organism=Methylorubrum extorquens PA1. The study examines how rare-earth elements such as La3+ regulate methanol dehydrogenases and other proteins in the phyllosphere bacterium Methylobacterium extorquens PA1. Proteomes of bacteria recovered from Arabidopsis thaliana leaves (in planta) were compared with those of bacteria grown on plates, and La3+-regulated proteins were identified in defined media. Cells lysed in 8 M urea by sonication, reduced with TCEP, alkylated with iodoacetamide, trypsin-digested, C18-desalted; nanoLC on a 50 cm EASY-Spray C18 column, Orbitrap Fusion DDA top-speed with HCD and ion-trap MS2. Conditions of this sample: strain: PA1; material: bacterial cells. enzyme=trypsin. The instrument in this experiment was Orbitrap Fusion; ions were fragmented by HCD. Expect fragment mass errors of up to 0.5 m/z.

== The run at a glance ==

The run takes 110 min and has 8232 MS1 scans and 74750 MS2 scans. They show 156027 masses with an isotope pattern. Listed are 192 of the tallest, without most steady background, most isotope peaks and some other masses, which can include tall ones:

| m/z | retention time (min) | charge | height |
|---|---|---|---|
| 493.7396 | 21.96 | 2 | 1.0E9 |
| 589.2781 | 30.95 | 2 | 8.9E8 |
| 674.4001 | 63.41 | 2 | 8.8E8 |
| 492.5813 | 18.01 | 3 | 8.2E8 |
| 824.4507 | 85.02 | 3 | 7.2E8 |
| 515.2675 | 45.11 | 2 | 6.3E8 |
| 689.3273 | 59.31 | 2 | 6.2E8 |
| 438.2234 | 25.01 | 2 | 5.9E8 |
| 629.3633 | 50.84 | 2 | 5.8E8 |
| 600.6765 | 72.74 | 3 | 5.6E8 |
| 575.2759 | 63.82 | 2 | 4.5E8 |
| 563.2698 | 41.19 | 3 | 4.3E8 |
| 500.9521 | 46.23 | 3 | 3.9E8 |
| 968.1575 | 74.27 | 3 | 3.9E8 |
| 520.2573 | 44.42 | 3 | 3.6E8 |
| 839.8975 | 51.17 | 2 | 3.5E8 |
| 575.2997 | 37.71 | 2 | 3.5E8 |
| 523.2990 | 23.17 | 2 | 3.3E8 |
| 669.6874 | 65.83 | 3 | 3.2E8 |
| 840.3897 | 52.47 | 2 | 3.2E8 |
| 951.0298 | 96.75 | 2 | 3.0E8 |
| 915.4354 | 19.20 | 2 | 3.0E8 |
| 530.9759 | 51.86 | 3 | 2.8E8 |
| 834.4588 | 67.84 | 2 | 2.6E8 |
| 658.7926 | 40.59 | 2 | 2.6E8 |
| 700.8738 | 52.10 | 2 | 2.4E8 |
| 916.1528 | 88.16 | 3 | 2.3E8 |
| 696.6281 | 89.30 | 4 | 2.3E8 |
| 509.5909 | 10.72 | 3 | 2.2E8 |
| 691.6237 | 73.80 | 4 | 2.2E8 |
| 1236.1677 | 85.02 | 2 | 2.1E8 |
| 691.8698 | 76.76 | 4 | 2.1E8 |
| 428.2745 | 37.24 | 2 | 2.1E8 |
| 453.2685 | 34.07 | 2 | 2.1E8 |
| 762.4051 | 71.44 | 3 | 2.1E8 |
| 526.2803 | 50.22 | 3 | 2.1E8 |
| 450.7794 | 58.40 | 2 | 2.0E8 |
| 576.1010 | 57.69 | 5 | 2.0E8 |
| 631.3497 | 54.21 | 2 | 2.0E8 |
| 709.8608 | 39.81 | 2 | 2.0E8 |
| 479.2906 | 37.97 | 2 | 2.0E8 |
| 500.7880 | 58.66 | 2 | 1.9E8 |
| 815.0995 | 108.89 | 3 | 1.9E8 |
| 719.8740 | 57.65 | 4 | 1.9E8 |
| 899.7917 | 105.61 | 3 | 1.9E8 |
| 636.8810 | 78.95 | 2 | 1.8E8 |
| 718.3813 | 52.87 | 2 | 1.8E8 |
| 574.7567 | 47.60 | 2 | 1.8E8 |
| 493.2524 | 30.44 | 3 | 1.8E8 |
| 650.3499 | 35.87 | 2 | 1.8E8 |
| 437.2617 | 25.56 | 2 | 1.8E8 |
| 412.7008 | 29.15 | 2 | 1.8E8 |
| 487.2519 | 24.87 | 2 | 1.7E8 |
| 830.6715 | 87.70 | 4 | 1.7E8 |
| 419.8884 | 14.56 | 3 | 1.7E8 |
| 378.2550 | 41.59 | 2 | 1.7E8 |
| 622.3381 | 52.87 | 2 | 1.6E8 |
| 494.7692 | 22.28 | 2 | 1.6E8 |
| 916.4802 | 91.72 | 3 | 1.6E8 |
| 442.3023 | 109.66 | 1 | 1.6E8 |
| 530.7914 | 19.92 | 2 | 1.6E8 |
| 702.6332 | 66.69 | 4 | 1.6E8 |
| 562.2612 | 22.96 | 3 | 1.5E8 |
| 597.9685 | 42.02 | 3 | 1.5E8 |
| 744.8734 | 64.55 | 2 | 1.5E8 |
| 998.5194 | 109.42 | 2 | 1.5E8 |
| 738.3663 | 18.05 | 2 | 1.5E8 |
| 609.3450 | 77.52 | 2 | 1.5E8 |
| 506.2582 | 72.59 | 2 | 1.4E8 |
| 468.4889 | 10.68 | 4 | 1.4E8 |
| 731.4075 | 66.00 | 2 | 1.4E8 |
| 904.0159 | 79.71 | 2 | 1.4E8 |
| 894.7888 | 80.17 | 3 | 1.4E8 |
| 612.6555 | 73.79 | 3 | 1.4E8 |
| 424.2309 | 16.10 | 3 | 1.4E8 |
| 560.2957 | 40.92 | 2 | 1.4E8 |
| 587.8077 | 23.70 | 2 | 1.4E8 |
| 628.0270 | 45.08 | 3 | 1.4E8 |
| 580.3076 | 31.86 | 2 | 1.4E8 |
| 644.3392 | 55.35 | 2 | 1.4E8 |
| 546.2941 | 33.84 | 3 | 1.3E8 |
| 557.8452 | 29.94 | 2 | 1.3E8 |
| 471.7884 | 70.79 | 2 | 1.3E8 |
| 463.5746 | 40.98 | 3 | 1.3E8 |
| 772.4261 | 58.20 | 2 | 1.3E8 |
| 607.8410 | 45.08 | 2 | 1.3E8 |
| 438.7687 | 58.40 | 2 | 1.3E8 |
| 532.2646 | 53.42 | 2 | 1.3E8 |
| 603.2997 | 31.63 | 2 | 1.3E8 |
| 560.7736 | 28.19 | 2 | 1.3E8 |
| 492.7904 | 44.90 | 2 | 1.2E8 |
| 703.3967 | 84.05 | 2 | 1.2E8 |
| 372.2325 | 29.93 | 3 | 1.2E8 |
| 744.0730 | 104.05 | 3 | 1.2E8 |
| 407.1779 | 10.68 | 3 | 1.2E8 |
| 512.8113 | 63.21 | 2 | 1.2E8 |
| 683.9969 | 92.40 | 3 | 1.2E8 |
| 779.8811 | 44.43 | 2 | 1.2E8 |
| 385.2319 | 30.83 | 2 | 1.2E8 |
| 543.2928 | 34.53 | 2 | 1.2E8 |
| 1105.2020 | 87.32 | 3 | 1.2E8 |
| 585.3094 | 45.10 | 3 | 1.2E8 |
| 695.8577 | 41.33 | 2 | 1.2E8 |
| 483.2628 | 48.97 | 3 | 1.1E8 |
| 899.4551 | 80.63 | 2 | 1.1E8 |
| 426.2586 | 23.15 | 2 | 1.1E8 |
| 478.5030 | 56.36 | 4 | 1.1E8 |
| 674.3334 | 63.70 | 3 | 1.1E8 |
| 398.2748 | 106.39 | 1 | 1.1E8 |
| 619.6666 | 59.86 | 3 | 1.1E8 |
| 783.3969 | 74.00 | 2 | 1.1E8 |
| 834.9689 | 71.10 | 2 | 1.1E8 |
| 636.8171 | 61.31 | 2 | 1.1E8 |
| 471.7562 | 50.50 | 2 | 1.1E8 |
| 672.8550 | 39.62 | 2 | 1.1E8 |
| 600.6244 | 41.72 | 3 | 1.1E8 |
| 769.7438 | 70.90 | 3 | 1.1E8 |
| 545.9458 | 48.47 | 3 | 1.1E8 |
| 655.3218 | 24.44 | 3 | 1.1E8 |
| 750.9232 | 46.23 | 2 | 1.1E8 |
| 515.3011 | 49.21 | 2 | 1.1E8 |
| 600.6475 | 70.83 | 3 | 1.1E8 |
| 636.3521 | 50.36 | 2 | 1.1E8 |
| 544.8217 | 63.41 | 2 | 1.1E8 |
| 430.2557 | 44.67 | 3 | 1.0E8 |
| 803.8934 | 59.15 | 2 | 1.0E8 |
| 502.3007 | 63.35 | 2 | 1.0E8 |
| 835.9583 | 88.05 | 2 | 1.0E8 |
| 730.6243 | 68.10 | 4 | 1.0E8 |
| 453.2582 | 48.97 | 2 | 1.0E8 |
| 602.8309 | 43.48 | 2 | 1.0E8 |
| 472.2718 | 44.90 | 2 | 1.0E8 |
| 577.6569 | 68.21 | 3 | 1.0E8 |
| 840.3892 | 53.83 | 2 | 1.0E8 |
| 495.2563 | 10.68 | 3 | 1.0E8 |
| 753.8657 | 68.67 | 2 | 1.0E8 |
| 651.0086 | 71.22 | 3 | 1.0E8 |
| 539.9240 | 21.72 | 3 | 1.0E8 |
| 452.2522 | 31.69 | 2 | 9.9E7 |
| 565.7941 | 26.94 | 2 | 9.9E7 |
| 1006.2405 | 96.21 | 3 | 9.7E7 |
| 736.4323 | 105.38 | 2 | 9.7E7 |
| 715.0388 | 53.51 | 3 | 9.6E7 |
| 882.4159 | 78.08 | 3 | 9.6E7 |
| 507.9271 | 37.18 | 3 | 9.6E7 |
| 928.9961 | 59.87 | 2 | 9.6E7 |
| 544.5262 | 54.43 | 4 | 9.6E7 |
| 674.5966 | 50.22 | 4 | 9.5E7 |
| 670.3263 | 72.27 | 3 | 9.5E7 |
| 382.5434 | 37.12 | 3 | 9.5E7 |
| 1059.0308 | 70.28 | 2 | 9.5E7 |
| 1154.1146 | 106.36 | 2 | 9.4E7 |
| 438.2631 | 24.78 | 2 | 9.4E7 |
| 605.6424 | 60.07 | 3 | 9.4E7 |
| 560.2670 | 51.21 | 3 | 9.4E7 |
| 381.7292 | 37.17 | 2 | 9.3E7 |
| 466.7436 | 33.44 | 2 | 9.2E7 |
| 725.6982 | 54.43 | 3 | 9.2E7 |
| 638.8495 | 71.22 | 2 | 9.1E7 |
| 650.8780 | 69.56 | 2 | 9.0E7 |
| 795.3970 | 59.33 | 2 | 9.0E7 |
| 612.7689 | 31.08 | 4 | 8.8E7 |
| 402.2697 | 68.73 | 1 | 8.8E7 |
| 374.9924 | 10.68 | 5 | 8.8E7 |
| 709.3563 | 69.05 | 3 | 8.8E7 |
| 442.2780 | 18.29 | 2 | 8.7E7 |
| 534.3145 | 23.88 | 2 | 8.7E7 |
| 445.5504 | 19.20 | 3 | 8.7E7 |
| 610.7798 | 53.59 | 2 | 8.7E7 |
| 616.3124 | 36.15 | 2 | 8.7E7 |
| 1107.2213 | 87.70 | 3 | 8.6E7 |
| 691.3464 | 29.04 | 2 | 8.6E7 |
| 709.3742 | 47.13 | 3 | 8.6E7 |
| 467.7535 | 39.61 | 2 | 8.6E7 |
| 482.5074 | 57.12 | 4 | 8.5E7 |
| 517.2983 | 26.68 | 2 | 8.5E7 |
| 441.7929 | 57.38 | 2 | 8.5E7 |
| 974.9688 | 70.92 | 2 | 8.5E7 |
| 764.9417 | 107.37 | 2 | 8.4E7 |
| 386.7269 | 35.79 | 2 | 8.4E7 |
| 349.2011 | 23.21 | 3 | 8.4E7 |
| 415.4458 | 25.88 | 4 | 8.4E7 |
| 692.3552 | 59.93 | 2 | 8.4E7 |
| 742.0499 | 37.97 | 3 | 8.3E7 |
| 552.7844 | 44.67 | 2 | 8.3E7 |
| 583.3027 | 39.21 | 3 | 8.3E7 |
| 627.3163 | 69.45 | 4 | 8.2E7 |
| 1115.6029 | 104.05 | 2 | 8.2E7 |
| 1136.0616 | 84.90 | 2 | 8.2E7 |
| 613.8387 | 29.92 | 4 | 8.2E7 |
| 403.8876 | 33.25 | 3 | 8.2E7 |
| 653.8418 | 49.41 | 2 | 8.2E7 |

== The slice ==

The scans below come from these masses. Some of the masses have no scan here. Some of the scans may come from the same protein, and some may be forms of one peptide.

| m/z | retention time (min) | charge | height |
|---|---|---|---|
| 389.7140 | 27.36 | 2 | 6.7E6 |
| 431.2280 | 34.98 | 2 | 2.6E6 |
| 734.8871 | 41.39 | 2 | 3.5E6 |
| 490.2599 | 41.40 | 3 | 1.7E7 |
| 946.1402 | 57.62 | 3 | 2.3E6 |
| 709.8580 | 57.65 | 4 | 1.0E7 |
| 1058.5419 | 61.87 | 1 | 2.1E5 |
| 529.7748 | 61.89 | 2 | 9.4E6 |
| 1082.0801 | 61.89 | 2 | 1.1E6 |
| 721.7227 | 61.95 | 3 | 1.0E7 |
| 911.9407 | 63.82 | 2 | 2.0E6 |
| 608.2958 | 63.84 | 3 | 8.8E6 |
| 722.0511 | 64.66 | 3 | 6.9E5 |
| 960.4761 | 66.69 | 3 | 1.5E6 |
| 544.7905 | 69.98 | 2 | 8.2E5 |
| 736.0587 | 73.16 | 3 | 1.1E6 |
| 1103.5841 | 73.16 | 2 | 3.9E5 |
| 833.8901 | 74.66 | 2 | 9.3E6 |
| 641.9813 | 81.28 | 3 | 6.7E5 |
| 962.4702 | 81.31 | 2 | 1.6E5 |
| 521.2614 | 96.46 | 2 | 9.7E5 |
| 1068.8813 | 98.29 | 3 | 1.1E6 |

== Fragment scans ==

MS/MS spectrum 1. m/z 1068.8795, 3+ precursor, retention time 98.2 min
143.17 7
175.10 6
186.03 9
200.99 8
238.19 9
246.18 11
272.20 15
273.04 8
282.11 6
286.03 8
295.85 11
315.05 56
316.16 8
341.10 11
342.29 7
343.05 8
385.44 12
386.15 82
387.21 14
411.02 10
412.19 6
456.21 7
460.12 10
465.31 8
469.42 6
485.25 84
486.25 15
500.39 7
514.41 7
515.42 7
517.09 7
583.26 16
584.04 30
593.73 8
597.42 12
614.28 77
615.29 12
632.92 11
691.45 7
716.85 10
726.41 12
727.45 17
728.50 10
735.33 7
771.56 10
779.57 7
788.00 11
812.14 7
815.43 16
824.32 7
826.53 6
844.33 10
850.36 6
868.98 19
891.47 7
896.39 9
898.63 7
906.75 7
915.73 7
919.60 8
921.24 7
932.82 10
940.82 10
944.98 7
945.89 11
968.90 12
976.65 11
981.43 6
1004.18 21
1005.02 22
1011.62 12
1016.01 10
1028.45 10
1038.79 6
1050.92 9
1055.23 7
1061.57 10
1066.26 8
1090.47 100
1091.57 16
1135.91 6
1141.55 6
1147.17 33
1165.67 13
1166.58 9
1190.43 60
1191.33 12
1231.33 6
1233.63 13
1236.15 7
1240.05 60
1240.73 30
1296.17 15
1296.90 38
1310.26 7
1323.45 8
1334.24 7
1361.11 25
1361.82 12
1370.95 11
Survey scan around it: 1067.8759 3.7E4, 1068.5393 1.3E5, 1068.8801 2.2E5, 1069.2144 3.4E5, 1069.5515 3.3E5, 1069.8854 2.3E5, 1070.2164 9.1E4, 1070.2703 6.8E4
Proposed peptide: [Carbamyl]-AAEAVEIVSIGDAAEIRDSVPGAEFAPHLAR
Reliability: high
Ions assigned: y21++ (1090.47), b5 (485.25), b4 (386.15), b6 (614.28), y23++ (1190.43), y24++ (1240.05), b3 (315.05), y26++ (1361.11), y19++ (1004.18), b7 (727.45), y25++ (1296.17), b5 M+1 (486.25), b4 M+1 (387.21), y11 (1165.67), y9 or b20-H2O++ (1011.62), y18++ (968.90), b6 M+1 (615.29), b15-H2O++ (726.41), y2 (246.18), y12++ (632.92), b7 M+1 (728.50), y27+++ (940.82), y20++ (1061.57), y11 M+1 (1166.58), b2 (186.03), y15++ (812.14), b15++ (735.33), y1 (175.10), b8 (826.53)

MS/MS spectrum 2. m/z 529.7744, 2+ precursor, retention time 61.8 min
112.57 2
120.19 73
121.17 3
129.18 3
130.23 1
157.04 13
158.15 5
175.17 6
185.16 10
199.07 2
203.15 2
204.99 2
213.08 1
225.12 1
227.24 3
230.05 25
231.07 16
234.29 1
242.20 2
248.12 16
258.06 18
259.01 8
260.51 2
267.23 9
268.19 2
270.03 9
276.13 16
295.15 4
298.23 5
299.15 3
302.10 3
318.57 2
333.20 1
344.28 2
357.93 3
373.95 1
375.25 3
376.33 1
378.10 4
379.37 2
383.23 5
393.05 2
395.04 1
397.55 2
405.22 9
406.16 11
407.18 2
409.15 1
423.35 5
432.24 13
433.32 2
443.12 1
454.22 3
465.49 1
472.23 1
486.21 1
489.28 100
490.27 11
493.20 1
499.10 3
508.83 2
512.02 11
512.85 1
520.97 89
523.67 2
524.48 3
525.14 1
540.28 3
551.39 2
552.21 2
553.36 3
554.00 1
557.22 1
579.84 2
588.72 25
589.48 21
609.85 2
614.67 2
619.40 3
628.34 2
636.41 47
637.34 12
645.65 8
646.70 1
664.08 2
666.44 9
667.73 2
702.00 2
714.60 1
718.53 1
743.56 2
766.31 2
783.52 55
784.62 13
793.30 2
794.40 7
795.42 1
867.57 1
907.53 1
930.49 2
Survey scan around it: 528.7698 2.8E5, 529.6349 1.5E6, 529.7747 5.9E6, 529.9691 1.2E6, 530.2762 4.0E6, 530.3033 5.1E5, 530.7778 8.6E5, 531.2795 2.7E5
Proposed peptide: QFFFGGVTR
Reliability: very high
Ions assigned: y5 (489.28), parent-H2O++ (520.97), imm F (120.19), y7 (783.52), y6 (636.41), b2-H2O or y2-H2O (258.06), a2 (248.12), y2 or b2 (276.13), y1-H2O (157.04), y4 (432.24), y7 M+1 (784.62), y6 M+1 (637.34), y5 M+1 (490.27), b3-NH3 (406.16), b3-H2O (405.22), y1 (175.17), y3 (375.25), b4-NH3 (553.36), y6-NH3 (619.40), y8 (930.49), b4-H2O (552.21), b3-NH3 M+1 (407.18), y4 M+1 (433.32)

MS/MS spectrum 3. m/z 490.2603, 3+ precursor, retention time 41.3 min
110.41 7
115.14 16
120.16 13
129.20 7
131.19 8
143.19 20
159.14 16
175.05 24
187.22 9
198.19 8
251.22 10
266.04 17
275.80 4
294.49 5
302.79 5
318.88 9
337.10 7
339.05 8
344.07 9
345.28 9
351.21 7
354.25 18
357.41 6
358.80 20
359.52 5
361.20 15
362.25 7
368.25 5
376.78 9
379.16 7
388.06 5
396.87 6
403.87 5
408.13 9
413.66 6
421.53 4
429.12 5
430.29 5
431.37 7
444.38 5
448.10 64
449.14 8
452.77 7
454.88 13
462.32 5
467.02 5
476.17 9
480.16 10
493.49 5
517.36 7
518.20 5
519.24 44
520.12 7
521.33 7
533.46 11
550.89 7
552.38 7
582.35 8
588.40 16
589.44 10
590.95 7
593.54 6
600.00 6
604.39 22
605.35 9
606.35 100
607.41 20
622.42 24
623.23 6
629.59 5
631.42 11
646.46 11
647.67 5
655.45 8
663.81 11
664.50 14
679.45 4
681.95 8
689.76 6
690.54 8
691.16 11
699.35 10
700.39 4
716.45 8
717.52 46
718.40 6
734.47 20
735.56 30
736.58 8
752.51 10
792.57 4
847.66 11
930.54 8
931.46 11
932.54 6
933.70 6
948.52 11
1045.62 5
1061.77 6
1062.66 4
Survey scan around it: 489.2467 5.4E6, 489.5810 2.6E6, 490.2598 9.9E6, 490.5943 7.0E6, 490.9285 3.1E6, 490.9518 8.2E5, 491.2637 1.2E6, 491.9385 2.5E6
Proposed peptide: AAGAHLTLQSASWR
Reliability: very high
Ions assigned: y5 (606.35), y3 (448.10), b8-H2O or y6-NH3 (717.52), y4 (519.24), b8 (735.56), y1 (175.05), b7 (622.42), b7-H2O (604.39), b2 (143.19), y6 (734.47), y5 M+1 (607.41), imm W (159.14), y5-H2O (588.40), a2 (115.14), y2 (361.20), y8 (948.52), y7 (847.66), y12++ (663.81), y13++ (699.35), b10++ (476.17), b5 (408.13), b7-H2O M+1 (605.35), b8 M+1 (736.58), y6-H2O (716.45), y3 M+1 (449.14), b6 (521.33), y4 M+1 (520.12), b7 M+1 (623.23), y10++ (600.00), y9 (1061.77), y9 M+1 (1062.66)

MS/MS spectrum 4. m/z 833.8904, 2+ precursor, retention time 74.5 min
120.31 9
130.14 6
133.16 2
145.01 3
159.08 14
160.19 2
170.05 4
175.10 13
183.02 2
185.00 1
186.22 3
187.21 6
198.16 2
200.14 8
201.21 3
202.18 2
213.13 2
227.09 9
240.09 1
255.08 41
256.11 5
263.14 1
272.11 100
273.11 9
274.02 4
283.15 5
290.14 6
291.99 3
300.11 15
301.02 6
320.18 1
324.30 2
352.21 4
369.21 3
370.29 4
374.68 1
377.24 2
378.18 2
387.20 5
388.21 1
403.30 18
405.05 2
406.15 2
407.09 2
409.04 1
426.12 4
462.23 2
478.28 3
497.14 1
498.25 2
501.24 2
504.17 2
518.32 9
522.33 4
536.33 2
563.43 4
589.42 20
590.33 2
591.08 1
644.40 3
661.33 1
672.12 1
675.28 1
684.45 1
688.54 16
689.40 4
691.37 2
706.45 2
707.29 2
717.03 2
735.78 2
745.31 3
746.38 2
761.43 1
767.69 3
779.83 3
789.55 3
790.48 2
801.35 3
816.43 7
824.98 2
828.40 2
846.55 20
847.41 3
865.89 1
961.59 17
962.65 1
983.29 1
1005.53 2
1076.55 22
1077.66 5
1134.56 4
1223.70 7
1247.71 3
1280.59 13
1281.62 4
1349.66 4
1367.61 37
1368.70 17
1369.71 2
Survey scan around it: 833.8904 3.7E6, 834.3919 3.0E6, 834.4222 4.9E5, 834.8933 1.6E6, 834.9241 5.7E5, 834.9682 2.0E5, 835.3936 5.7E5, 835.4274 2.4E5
Proposed peptide: WISGFDDGTVADIDR
Reliability: very high
Ions assigned: a2 (272.11), y13 (1367.61), y10 (1076.55), y8 (846.55), y5 (589.42), y3 (403.30), y9 (961.59), y13 M+1 (1368.70), y6 (688.54), b2 (300.11), y1 (175.10), y12 (1280.59), y4 (518.32), imm F (120.31), y11 (1223.70), y2 (290.14), b3 (387.20), y10 M+1 (1077.66), y6 M+1 (689.40), a5 (563.43), y12 M+1 (1281.62), y7 (789.55), y8 M+1 (847.41), b3-H2O (369.21), y4-NH3 (501.24), b6 (706.45), y5 M+1 (590.33), y7 M+1 (790.48), b3 M+1 (388.21), y9 M+1 (962.65)

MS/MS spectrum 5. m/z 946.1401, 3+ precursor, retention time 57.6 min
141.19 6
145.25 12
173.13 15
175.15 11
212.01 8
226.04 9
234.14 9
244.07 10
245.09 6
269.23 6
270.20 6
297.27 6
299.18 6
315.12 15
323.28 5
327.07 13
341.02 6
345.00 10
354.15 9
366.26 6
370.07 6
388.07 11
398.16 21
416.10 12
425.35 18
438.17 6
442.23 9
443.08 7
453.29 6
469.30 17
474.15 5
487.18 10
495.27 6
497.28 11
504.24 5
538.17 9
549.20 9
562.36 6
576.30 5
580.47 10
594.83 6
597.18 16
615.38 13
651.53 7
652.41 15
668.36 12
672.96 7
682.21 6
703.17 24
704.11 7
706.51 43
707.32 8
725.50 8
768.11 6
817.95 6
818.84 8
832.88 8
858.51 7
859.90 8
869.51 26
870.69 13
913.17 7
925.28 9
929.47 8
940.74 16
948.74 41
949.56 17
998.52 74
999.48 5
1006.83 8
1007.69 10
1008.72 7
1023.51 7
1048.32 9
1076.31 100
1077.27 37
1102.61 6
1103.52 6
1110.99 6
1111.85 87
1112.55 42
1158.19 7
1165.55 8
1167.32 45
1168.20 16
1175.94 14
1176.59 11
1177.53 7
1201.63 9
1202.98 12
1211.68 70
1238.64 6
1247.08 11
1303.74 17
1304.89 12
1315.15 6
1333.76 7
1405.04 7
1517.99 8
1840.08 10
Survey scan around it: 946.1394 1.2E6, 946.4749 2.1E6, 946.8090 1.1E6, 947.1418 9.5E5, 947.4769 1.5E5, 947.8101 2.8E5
Proposed peptide: TAGDAAQAGVVC[Carbamidomethyl]TTETPSLHYPAIIHR
Reliability: very high
Ions assigned: y19++ (1076.31), y20++ (1111.85), y6 (706.51), y16++ (948.74), y7 (869.51), y12++ (703.17), b5-H2O (398.16), y3 (425.35), y11 (1303.74), b6-H2O (469.30), b14++ or y11++ (652.41), b2 (173.13), y21++ (1175.94), b7 (615.38), y7 M+1 (870.69), b5 (416.10), b8-H2O (668.36), a2 (145.25), y11 M+1 (1304.89), y23++ (1247.08), y1 (175.15), b6 (487.18), y6 M+1 (707.32), y14++ (817.95)

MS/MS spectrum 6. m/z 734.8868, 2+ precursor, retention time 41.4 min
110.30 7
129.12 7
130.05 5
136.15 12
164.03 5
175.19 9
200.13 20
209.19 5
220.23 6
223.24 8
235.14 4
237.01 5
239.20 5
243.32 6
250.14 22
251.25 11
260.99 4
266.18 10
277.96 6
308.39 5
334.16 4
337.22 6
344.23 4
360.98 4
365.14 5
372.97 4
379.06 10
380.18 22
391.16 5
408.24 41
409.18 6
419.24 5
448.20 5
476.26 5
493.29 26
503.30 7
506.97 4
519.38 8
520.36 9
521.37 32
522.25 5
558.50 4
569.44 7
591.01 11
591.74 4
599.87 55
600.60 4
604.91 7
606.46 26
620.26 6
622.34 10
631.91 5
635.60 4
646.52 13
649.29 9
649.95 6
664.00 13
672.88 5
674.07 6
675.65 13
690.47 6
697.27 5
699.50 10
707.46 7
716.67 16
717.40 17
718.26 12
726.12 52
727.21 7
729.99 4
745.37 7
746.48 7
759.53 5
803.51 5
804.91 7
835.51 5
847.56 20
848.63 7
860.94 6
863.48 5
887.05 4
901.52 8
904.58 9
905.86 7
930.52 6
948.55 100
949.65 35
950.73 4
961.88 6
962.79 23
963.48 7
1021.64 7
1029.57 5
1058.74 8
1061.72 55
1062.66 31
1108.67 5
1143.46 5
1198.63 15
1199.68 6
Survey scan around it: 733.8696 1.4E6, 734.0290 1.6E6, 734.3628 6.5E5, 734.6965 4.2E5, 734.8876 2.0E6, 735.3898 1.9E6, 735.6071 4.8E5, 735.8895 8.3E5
Same neutral mass as scan 3, at another charge and at about the same time. The peaks in common include scan 3's y4, y5, y7, y8, y9, y10++, y12++ and y13++.
Proposed peptide: AAGAHLTLQSASWR
Reliability: very high
Ions assigned: y8 (948.55), y10++ (599.87), y9 (1061.72), parent-H2O++ (726.12), b5 (408.24), y8 M+1 (949.65), b6 (521.37), y9 M+1 (1062.66), a6 (493.29), y5 (606.46), a5 (380.18), y7 (847.56), b3 (200.13), y6-NH3 or b8-H2O (717.40), y10 (1198.63), y12++ (664.00), y10-H2O++ (591.01), y13++ (699.50), b7 (622.34), y1 (175.19), y4 (519.38), y7 M+1 (848.63), a8 (707.46), b11 (1021.64), b6-H2O (503.30), y10 M+1 (1199.68), y8-H2O (930.52), b5 M+1 (409.18), b6 M+1 (522.25), b12 (1108.67), b9 (863.48), a9 (835.51), y2-NH3 (344.23)

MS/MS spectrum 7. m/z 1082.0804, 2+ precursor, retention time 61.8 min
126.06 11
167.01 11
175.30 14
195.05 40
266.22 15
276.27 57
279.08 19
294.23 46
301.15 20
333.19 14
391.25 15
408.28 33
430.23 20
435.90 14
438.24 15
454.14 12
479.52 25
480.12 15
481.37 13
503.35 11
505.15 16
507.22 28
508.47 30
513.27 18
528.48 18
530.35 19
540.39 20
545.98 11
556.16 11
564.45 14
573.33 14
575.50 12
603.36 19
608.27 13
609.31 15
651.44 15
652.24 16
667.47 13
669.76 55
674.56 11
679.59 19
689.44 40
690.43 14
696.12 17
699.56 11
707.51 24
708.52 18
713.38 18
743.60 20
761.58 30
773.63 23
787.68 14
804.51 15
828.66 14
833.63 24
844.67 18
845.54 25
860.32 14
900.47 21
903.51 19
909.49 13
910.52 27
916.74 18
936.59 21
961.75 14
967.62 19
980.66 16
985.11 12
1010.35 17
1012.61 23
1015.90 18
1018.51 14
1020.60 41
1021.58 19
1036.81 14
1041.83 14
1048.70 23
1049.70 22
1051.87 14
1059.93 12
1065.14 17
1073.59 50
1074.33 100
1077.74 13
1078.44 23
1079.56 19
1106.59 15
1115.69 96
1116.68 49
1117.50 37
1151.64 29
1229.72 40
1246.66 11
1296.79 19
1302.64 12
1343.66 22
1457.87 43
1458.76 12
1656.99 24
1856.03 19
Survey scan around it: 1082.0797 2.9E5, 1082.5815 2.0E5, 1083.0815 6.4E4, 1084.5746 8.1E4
Proposed peptide: HGVNVTVNNLPVSGSIGETLR
Reliability: very high
Ions assigned: y11 (1115.69), b3-H2O (276.27), y11 M+1 (1116.68), b3 (294.23), b15-H2O (1457.87), a10 (1020.60), b2 (195.05), b7-H2O (689.44), b4 (408.28), b5 (507.22), b7 (707.51), y16 (1656.99), b10 (1048.70), b8-NH3 (804.51), a3 (266.22), b4-NH3 (391.25), y10 (1018.51), y1 (175.30), b6 (608.27), b15-H2O M+1 (1458.76), y19++ (985.11), y5 (575.50)

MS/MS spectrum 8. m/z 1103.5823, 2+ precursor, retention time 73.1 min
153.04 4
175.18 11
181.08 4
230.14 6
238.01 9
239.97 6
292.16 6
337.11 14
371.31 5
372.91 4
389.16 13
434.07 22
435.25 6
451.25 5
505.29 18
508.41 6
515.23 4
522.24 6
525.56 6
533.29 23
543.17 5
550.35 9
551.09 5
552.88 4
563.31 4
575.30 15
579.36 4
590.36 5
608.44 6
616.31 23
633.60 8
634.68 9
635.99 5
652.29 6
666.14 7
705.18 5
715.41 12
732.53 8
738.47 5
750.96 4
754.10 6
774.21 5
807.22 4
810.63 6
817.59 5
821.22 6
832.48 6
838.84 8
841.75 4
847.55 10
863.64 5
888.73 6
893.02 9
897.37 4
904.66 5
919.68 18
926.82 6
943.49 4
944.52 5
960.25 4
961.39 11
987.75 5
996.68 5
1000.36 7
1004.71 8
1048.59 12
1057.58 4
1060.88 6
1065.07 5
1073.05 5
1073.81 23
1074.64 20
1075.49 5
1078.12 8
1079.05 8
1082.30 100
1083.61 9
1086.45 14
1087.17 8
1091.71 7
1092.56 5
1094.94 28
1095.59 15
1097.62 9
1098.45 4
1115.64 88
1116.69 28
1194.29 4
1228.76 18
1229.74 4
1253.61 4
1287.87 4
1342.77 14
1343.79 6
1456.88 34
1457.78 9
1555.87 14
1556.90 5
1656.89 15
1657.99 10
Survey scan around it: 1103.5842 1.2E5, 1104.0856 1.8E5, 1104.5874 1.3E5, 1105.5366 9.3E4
Against scan 7, the neutral mass is about 43.00 Da heavier. The peaks in common include scan 7's y1, y5, y11 and y16. Moved by the same mass: scan 7's b2 to 238.01, b3 to 337.11, b4 to 451.25, b5 to 550.35, b10 to 1091.71.
Proposed peptide: [Carbamyl]-HGVNVTVNNLPVSGSIGETLR
Reliability: high
Ions assigned: y11 (1115.64), y14 (1456.88), parent-H2O++ (1094.94), y11 M+1 (1116.69), b5-NH3 (533.29), b4-NH3 (434.07), y9 (919.68), y12 (1228.76), y5 (575.30), y16 (1656.89), y13 (1342.77), b3 (337.11), y15 (1555.87), y3 (389.16), b9-NH3 (961.39), y1 (175.18), b8-NH3 (847.55), y16 M+1 (1657.99), b5 (550.35), y14 M+1 (1457.78), y11-H2O (1097.62), b2 (238.01), b7-H2O (732.53), b10 (1091.71), y13 M+1 (1343.79), a5 (522.24), b4-NH3 M+1 (435.25), y8 (832.48), b10 M+1 (1092.56), b4 (451.25), y15 M+1 (1556.90), y3-H2O (371.31), y11-H2O M+1 (1098.45), b1 (181.08), y12 M+1 (1229.74), a1 (153.04)

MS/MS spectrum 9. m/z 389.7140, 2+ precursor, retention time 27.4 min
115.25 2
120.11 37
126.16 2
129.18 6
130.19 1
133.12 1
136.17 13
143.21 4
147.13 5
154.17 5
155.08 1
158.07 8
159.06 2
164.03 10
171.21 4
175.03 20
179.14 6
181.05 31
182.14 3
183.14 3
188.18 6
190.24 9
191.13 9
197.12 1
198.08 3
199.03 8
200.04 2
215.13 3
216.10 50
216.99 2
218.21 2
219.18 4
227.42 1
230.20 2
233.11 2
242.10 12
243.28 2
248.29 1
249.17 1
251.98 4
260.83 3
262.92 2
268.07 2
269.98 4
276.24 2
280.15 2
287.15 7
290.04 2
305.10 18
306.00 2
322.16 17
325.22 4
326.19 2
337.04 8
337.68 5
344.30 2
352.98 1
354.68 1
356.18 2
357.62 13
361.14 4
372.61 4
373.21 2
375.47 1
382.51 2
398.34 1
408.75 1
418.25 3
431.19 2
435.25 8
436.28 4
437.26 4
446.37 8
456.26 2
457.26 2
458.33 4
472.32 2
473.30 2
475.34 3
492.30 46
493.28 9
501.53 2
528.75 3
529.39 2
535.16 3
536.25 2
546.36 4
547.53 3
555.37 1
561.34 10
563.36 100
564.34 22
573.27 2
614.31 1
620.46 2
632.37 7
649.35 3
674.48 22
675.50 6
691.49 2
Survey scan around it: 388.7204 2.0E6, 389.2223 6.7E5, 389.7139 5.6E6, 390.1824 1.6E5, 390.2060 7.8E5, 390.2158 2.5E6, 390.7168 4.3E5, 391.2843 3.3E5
Proposed peptide: SQAGLFR
Reliability: very high
Ions assigned: y5 (563.36), b2 (216.10), y4 (492.30), imm F (120.11), y5 M+1 (564.34), y1 (175.03), y2-NH3 (305.10), y2 (322.16), y4 M+1 (493.28), y1-NH3 (158.07), y3 (435.25), b2-NH3 (199.03), b3 (287.15), a2 (188.18), b2-H2O (198.08), y3-NH3 (418.25), b5 (457.26), b4 (344.30), y6 (691.49)

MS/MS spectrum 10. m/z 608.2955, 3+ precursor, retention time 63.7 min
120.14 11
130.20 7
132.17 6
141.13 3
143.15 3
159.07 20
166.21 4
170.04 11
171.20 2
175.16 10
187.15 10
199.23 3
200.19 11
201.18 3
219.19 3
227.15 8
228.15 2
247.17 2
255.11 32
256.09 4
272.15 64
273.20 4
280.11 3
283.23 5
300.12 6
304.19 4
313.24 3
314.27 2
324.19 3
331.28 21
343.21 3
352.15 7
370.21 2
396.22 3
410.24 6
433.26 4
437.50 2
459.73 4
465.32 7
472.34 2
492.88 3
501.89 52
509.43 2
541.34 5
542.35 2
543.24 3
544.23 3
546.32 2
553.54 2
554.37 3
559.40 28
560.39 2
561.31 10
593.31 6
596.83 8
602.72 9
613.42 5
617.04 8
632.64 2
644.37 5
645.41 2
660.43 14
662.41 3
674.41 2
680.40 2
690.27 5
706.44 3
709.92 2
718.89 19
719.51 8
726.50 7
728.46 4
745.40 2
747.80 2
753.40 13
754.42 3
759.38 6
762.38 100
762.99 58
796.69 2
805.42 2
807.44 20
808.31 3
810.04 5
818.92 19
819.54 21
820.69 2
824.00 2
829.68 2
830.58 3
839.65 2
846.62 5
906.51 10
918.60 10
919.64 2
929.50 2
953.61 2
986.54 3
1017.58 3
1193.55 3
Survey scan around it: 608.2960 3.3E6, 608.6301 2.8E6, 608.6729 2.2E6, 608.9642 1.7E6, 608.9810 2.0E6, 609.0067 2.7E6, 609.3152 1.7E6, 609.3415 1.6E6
Compared with scan 4, the neutral mass is about 156.10 Da heavier. Recurring here: that scan's b2, b6 and y1. Moved by the same mass: scan 4's y3 to 559.40 (y4 here), y4 to 674.41 (y5 here), y5 to 745.40 (y6 here).
Proposed peptide: WISGFDDGTVADIDRR
Reliability: very high
Ions assigned: y14++ (762.38), a2 (272.15), y9++ (501.89), y4 (559.40), y2 (331.28), imm W (159.07), y15++ (818.92), y13++ (718.89), y14-H2O++ (753.40), imm F (120.14), y1 (175.16), parent-H2O+++ (602.72), y11++ (617.04), b2 (300.12), b6 (706.44), y6 (745.40), y4 M+1 (560.39), y5 (674.41)

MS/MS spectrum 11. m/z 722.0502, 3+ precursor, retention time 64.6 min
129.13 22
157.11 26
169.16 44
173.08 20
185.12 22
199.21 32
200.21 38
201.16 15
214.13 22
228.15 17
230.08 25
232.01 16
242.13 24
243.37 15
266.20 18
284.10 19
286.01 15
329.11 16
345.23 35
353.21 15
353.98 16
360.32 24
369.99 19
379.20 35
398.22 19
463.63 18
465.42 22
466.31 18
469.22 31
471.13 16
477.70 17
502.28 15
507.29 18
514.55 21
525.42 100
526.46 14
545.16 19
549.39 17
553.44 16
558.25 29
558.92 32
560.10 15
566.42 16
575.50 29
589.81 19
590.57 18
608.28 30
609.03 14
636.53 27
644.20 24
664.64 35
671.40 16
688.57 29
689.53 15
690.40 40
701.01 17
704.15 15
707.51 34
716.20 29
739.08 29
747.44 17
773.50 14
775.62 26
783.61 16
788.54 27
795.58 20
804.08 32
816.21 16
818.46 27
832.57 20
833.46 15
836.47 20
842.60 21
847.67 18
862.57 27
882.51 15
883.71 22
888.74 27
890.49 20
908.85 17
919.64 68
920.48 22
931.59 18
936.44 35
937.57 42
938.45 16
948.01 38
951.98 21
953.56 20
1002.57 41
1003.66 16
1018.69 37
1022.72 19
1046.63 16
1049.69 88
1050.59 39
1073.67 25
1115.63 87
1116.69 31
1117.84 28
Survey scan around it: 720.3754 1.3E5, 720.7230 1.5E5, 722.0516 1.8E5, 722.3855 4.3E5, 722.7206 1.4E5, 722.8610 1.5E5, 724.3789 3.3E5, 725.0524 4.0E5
Compared with scan 7, the neutral mass is about 0.98 Da heavier. Shared peaks include that scan's b5, b7, y5, y10 and y11.
Proposed peptide: HGVNVTVNN[Deamidated]LPVSGSIGETLR
Reliability: moderate
Competing matches: HGVNVTVN[Deamidated]NLPVSGSIGETLR, very low
Ions assigned (best match): b10++ (525.42), b10 (1049.69), y11 (1115.63), y9 (919.64), b10 M+1 (1050.59), y10 (1018.69), y18++ or b9 (936.44), b7 (707.51), b9++ (469.22), y11 M+1 (1116.69), b15++ (739.08), y5 (575.50), y6 (688.57), b18++ (888.74), y7 (775.62), y9 M+1 (920.48), b16++ (795.58), y8 (832.57), b5 (507.29), a3 (266.20)

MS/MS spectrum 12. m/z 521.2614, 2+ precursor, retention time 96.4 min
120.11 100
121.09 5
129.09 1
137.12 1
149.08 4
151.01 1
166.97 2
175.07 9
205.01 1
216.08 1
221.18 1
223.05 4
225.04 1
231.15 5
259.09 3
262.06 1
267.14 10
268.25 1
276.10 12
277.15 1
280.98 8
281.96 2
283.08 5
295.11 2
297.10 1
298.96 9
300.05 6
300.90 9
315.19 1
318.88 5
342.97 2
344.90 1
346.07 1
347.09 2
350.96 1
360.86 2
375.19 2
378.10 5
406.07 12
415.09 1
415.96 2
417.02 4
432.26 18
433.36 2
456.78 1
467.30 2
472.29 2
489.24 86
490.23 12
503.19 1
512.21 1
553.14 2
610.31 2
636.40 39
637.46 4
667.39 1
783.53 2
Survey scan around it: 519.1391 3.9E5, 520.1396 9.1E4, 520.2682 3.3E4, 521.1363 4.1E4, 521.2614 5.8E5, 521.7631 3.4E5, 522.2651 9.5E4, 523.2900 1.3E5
Compared with scan 2, the neutral mass is about 17.03 Da lighter. Shared peaks include that scan's y1, y4, y5, y6 and y7.
Proposed peptide: [Gln->pyro-Glu]-QFFFGGVTR
Reliability: very high
Ions assigned: imm F (120.11), y5 (489.24), y6 (636.40), y4 (432.26), y5 M+1 (490.23), y2 (276.10), b3 (406.07), y1 (175.07), a3 (378.10), a2 (231.15), y6++ (318.88), y6 M+1 (637.46), y7 (783.53), y4 M+1 (433.36)

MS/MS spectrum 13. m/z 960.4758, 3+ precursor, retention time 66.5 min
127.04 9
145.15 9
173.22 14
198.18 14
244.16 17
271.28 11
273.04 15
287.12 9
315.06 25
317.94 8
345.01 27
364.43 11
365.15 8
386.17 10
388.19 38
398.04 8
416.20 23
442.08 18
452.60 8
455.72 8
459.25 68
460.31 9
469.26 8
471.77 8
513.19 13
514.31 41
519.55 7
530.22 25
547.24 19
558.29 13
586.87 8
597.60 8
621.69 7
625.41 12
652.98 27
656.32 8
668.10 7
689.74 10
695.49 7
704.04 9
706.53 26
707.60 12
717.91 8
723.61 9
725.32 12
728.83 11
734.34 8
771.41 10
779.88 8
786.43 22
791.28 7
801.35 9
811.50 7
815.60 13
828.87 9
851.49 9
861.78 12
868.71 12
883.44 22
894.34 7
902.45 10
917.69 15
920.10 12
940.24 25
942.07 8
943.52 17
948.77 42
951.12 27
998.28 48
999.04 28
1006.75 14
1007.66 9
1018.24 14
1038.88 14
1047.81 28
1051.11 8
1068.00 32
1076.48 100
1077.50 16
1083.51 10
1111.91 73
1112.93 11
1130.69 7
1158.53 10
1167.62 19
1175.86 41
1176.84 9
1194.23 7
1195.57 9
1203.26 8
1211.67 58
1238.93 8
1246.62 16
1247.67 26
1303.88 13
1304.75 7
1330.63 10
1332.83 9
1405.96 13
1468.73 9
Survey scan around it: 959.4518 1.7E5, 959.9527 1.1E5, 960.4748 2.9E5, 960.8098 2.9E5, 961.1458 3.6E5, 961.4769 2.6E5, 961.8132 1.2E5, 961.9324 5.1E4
Relative to scan 5, this peptide measures about 43.01 Da heavier. Recurring here: scan 5's y6, y11, y16++, y19++, y20++, y21++ and y23++. Shifted by that mass: that scan's b5 to 459.25, b6 to 530.22.
Proposed peptide: [Carbamyl]-TAGDAAQAGVVC[Carbamidomethyl]TTETPSLHYPAIIHR
Reliability: high
Ions assigned: y19++ (1076.48), y20++ (1111.91), b5 (459.25), y17++ (998.28), y16++ (948.77), y21++ (1175.86), b4 (388.19), y18++ (1047.81), y6 (706.53), b6 (530.22), b9 (786.43), y23++ (1246.62), y8 (1006.75), b2-H2O (198.18), y11 (1303.88), y6 M+1 (707.60), y15++ (868.71), b1 (145.15), b5 M+1 (460.31), y8 M+1 (1007.66), y25++ (1332.83), b16-H2O++ (779.88), y19+++ (717.91)

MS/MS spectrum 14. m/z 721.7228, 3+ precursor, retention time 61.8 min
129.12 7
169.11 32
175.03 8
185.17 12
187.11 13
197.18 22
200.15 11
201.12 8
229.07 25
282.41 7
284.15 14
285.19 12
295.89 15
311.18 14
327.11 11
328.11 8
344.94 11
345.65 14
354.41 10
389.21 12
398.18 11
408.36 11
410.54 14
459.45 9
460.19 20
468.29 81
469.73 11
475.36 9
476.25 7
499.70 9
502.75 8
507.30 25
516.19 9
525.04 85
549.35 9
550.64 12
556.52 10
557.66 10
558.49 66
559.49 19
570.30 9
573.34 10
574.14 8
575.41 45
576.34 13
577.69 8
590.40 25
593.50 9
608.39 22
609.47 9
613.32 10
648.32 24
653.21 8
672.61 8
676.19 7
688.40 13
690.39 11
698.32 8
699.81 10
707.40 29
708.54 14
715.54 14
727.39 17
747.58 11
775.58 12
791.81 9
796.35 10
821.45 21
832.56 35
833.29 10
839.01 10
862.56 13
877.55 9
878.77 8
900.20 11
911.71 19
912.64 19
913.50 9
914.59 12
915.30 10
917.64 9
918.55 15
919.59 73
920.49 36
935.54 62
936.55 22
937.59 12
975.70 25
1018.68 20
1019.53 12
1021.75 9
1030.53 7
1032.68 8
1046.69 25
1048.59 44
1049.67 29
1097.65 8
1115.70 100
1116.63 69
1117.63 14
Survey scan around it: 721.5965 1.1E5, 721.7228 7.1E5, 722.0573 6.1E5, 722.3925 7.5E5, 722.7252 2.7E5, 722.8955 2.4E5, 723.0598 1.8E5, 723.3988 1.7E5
The same neutral mass as scan 7, in a different charge state and at about the same time. Recurring here: scan 7's b4, b5, b6, b7, b10, y5, y10 and y11.
Proposed peptide: HGVNVTVNNLPVSGSIGETLR
Reliability: very high
Ions assigned: y11 (1115.70), b10++ (525.04), b9++ (468.29), y9 (919.59), y11 M+1 (1116.63), y11++ (558.49), b9 or y18++ (935.54), y5 (575.41), b10 (1048.59), y9 M+1 (920.49), y8 (832.56), b7 (707.40), b10 M+1 (1049.67), b5 (507.30), b6-H2O (590.40), b6 (608.39), b8 (821.45), y10 (1018.68), b9-NH3 (918.55), b7 M+1 (708.54), y5 M+1 (576.34), y6 (688.40), y7 (775.58), y10 M+1 (1019.53), y3 (389.21), y6++ (344.94), b7-NH3 (690.39), b4 (408.36), b7++ (354.41), b11++ (573.34), b6 M+1 (609.47), b10-H2O (1030.53)

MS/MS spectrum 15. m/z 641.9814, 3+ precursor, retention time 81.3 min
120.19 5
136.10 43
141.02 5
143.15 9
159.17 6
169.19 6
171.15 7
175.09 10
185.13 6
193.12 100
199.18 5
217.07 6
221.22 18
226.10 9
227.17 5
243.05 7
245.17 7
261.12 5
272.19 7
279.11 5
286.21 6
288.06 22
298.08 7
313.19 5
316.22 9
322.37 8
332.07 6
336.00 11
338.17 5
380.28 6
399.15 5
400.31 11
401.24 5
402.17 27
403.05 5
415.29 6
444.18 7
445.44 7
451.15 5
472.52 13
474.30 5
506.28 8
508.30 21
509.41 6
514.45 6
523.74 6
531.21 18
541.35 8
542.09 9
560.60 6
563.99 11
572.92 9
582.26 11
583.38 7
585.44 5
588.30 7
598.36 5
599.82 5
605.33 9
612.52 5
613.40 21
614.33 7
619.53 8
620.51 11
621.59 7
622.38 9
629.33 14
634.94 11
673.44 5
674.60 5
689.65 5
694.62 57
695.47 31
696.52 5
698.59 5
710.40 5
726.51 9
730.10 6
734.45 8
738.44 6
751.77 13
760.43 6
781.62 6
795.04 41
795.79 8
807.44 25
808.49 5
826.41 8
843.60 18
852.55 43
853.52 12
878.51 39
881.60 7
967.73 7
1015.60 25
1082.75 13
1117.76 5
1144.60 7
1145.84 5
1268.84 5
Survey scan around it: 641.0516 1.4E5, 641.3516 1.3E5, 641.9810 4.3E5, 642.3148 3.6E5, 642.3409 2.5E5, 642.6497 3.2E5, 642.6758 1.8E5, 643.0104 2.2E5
Proposed peptide: GYDSLMLEHALYEGLGR
Reliability: very high
Ions assigned: a2 (193.12), y6 or y12++ (694.62), y15++ (852.55), imm Y (136.10), y14++ (795.04), y8 (878.51), y4 (402.17), y7 (807.44), y9 (1015.60), y9++ or a5 (508.30), y15-H2O++ (843.60), b2 (221.22), y5 (531.21), y11++ (629.33), y13++ (751.77), b3 (336.00), y11-H2O++ (620.51), y10-H2O++ (563.99), y1 (175.09), y10++ (572.92), y10 (1144.60), b9++ (523.74), y7 M+1 (808.49), y4 M+1 (403.05)

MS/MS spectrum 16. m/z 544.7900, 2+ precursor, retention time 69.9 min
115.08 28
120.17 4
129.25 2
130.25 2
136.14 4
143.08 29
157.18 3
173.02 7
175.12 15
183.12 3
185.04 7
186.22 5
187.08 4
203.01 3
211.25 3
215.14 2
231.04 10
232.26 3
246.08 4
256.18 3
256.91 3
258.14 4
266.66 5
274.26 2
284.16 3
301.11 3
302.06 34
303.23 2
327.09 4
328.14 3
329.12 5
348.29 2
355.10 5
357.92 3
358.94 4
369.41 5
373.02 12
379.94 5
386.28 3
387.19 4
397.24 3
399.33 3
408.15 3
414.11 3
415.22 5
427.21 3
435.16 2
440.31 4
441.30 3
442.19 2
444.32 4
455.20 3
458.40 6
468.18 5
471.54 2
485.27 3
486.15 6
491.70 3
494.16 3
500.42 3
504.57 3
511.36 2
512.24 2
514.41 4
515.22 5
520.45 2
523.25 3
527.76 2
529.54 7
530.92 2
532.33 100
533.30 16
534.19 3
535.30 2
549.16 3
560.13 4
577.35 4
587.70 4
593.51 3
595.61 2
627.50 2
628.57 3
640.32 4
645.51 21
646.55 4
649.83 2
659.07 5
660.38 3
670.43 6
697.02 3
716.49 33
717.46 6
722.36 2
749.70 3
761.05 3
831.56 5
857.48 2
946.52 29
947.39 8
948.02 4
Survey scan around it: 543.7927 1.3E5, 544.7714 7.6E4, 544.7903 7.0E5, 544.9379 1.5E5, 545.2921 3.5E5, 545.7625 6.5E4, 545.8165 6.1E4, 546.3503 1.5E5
Proposed peptide: AAN[Deamidated]DALPFLR
Reliability: very high
Ions assigned: y4 (532.33), y6 (716.49), b2 (143.08), y8 (946.52), a2 (115.08), y5 (645.51), y4 M+1 (533.30), y1 (175.12), b4 (373.02), y8 M+1 (947.39), y6 M+1 (717.46), b4-H2O (355.10), y7 (831.56), b3 (258.14), y5 M+1 (646.55), imm F (120.17)

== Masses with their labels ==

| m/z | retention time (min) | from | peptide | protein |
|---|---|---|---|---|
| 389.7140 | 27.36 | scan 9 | SQAGLFR | Universal stress protein (A0AAX3WAQ6) |
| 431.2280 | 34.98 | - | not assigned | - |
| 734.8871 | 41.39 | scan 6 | AAGAHLTLQSASWR | Universal stress protein (A0AAX3WAQ6) |
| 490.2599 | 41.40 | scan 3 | AAGAHLTLQSASWR | Universal stress protein (A0AAX3WAQ6) |
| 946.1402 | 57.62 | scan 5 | TAGDAAQAGVVC[Carbamidomethyl]TTETPSLHYPAIIHR | Universal stress protein (A0AAX3WAQ6) |
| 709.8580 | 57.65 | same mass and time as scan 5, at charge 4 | TAGDAAQAGVVC[Carbamidomethyl]TTETPSLHYPAIIHR | Universal stress protein (A0AAX3WAQ6) |
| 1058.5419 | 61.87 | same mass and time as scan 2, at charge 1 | QFFFGGVTR | Universal stress protein (A0AAX3WAQ6) |
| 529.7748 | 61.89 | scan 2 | QFFFGGVTR | Universal stress protein (A0AAX3WAQ6) |
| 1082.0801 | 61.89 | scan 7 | HGVNVTVNNLPVSGSIGETLR | Universal stress protein (A0AAX3WAQ6) |
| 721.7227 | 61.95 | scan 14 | HGVNVTVNNLPVSGSIGETLR | Universal stress protein (A0AAX3WAQ6) |
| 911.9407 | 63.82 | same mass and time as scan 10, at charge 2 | WISGFDDGTVADIDRR | Universal stress protein (A0AAX3WAQ6) |
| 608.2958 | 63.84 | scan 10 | WISGFDDGTVADIDRR | Universal stress protein (A0AAX3WAQ6) |
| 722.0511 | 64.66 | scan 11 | HGVNVTVNN[Deamidated]LPVSGSIGETLR (site uncertain) | Universal stress protein (A0AAX3WAQ6) |
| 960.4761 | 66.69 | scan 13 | [Carbamyl]-TAGDAAQAGVVC[Carbamidomethyl]TTETPSLHYPAIIHR | Universal stress protein (A0AAX3WAQ6) |
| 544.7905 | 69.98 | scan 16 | AAN[Deamidated]DALPFLR | Universal stress protein (A0AAX3WAQ6) |
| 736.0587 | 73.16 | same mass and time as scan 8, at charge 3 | [Carbamyl]-HGVNVTVNNLPVSGSIGETLR | Universal stress protein (A0AAX3WAQ6) |
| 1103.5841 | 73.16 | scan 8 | [Carbamyl]-HGVNVTVNNLPVSGSIGETLR | Universal stress protein (A0AAX3WAQ6) |
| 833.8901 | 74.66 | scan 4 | WISGFDDGTVADIDR | Universal stress protein (A0AAX3WAQ6) |
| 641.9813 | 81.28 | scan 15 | GYDSLMLEHALYEGLGR | Tellurite resistance TerB family protein (A0A1S1P2N6) |
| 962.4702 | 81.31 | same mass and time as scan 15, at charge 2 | GYDSLMLEHALYEGLGR | Tellurite resistance TerB family protein (A0A1S1P2N6) |
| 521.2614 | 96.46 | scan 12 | [Gln->pyro-Glu]-QFFFGGVTR | Universal stress protein (A0AAX3WAQ6) |
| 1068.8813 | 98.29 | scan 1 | [Carbamyl]-AAEAVEIVSIGDAAEIRDSVPGAEFAPHLAR | Universal stress protein (A0AAX3WAQ6) |

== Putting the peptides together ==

- Scans 1, 2, 3, 4, 5, 6, 7, 8, 9, 10, 11, 12, 13, 14 and 16: 9 peptides of Universal stress protein (KEC54_19280, A0AAX3WAQ6, Methylorubrum extorquens). These scans cover residues 41-54, 61-76, 88-114, 180-248 and 264-272 of its 286 residues.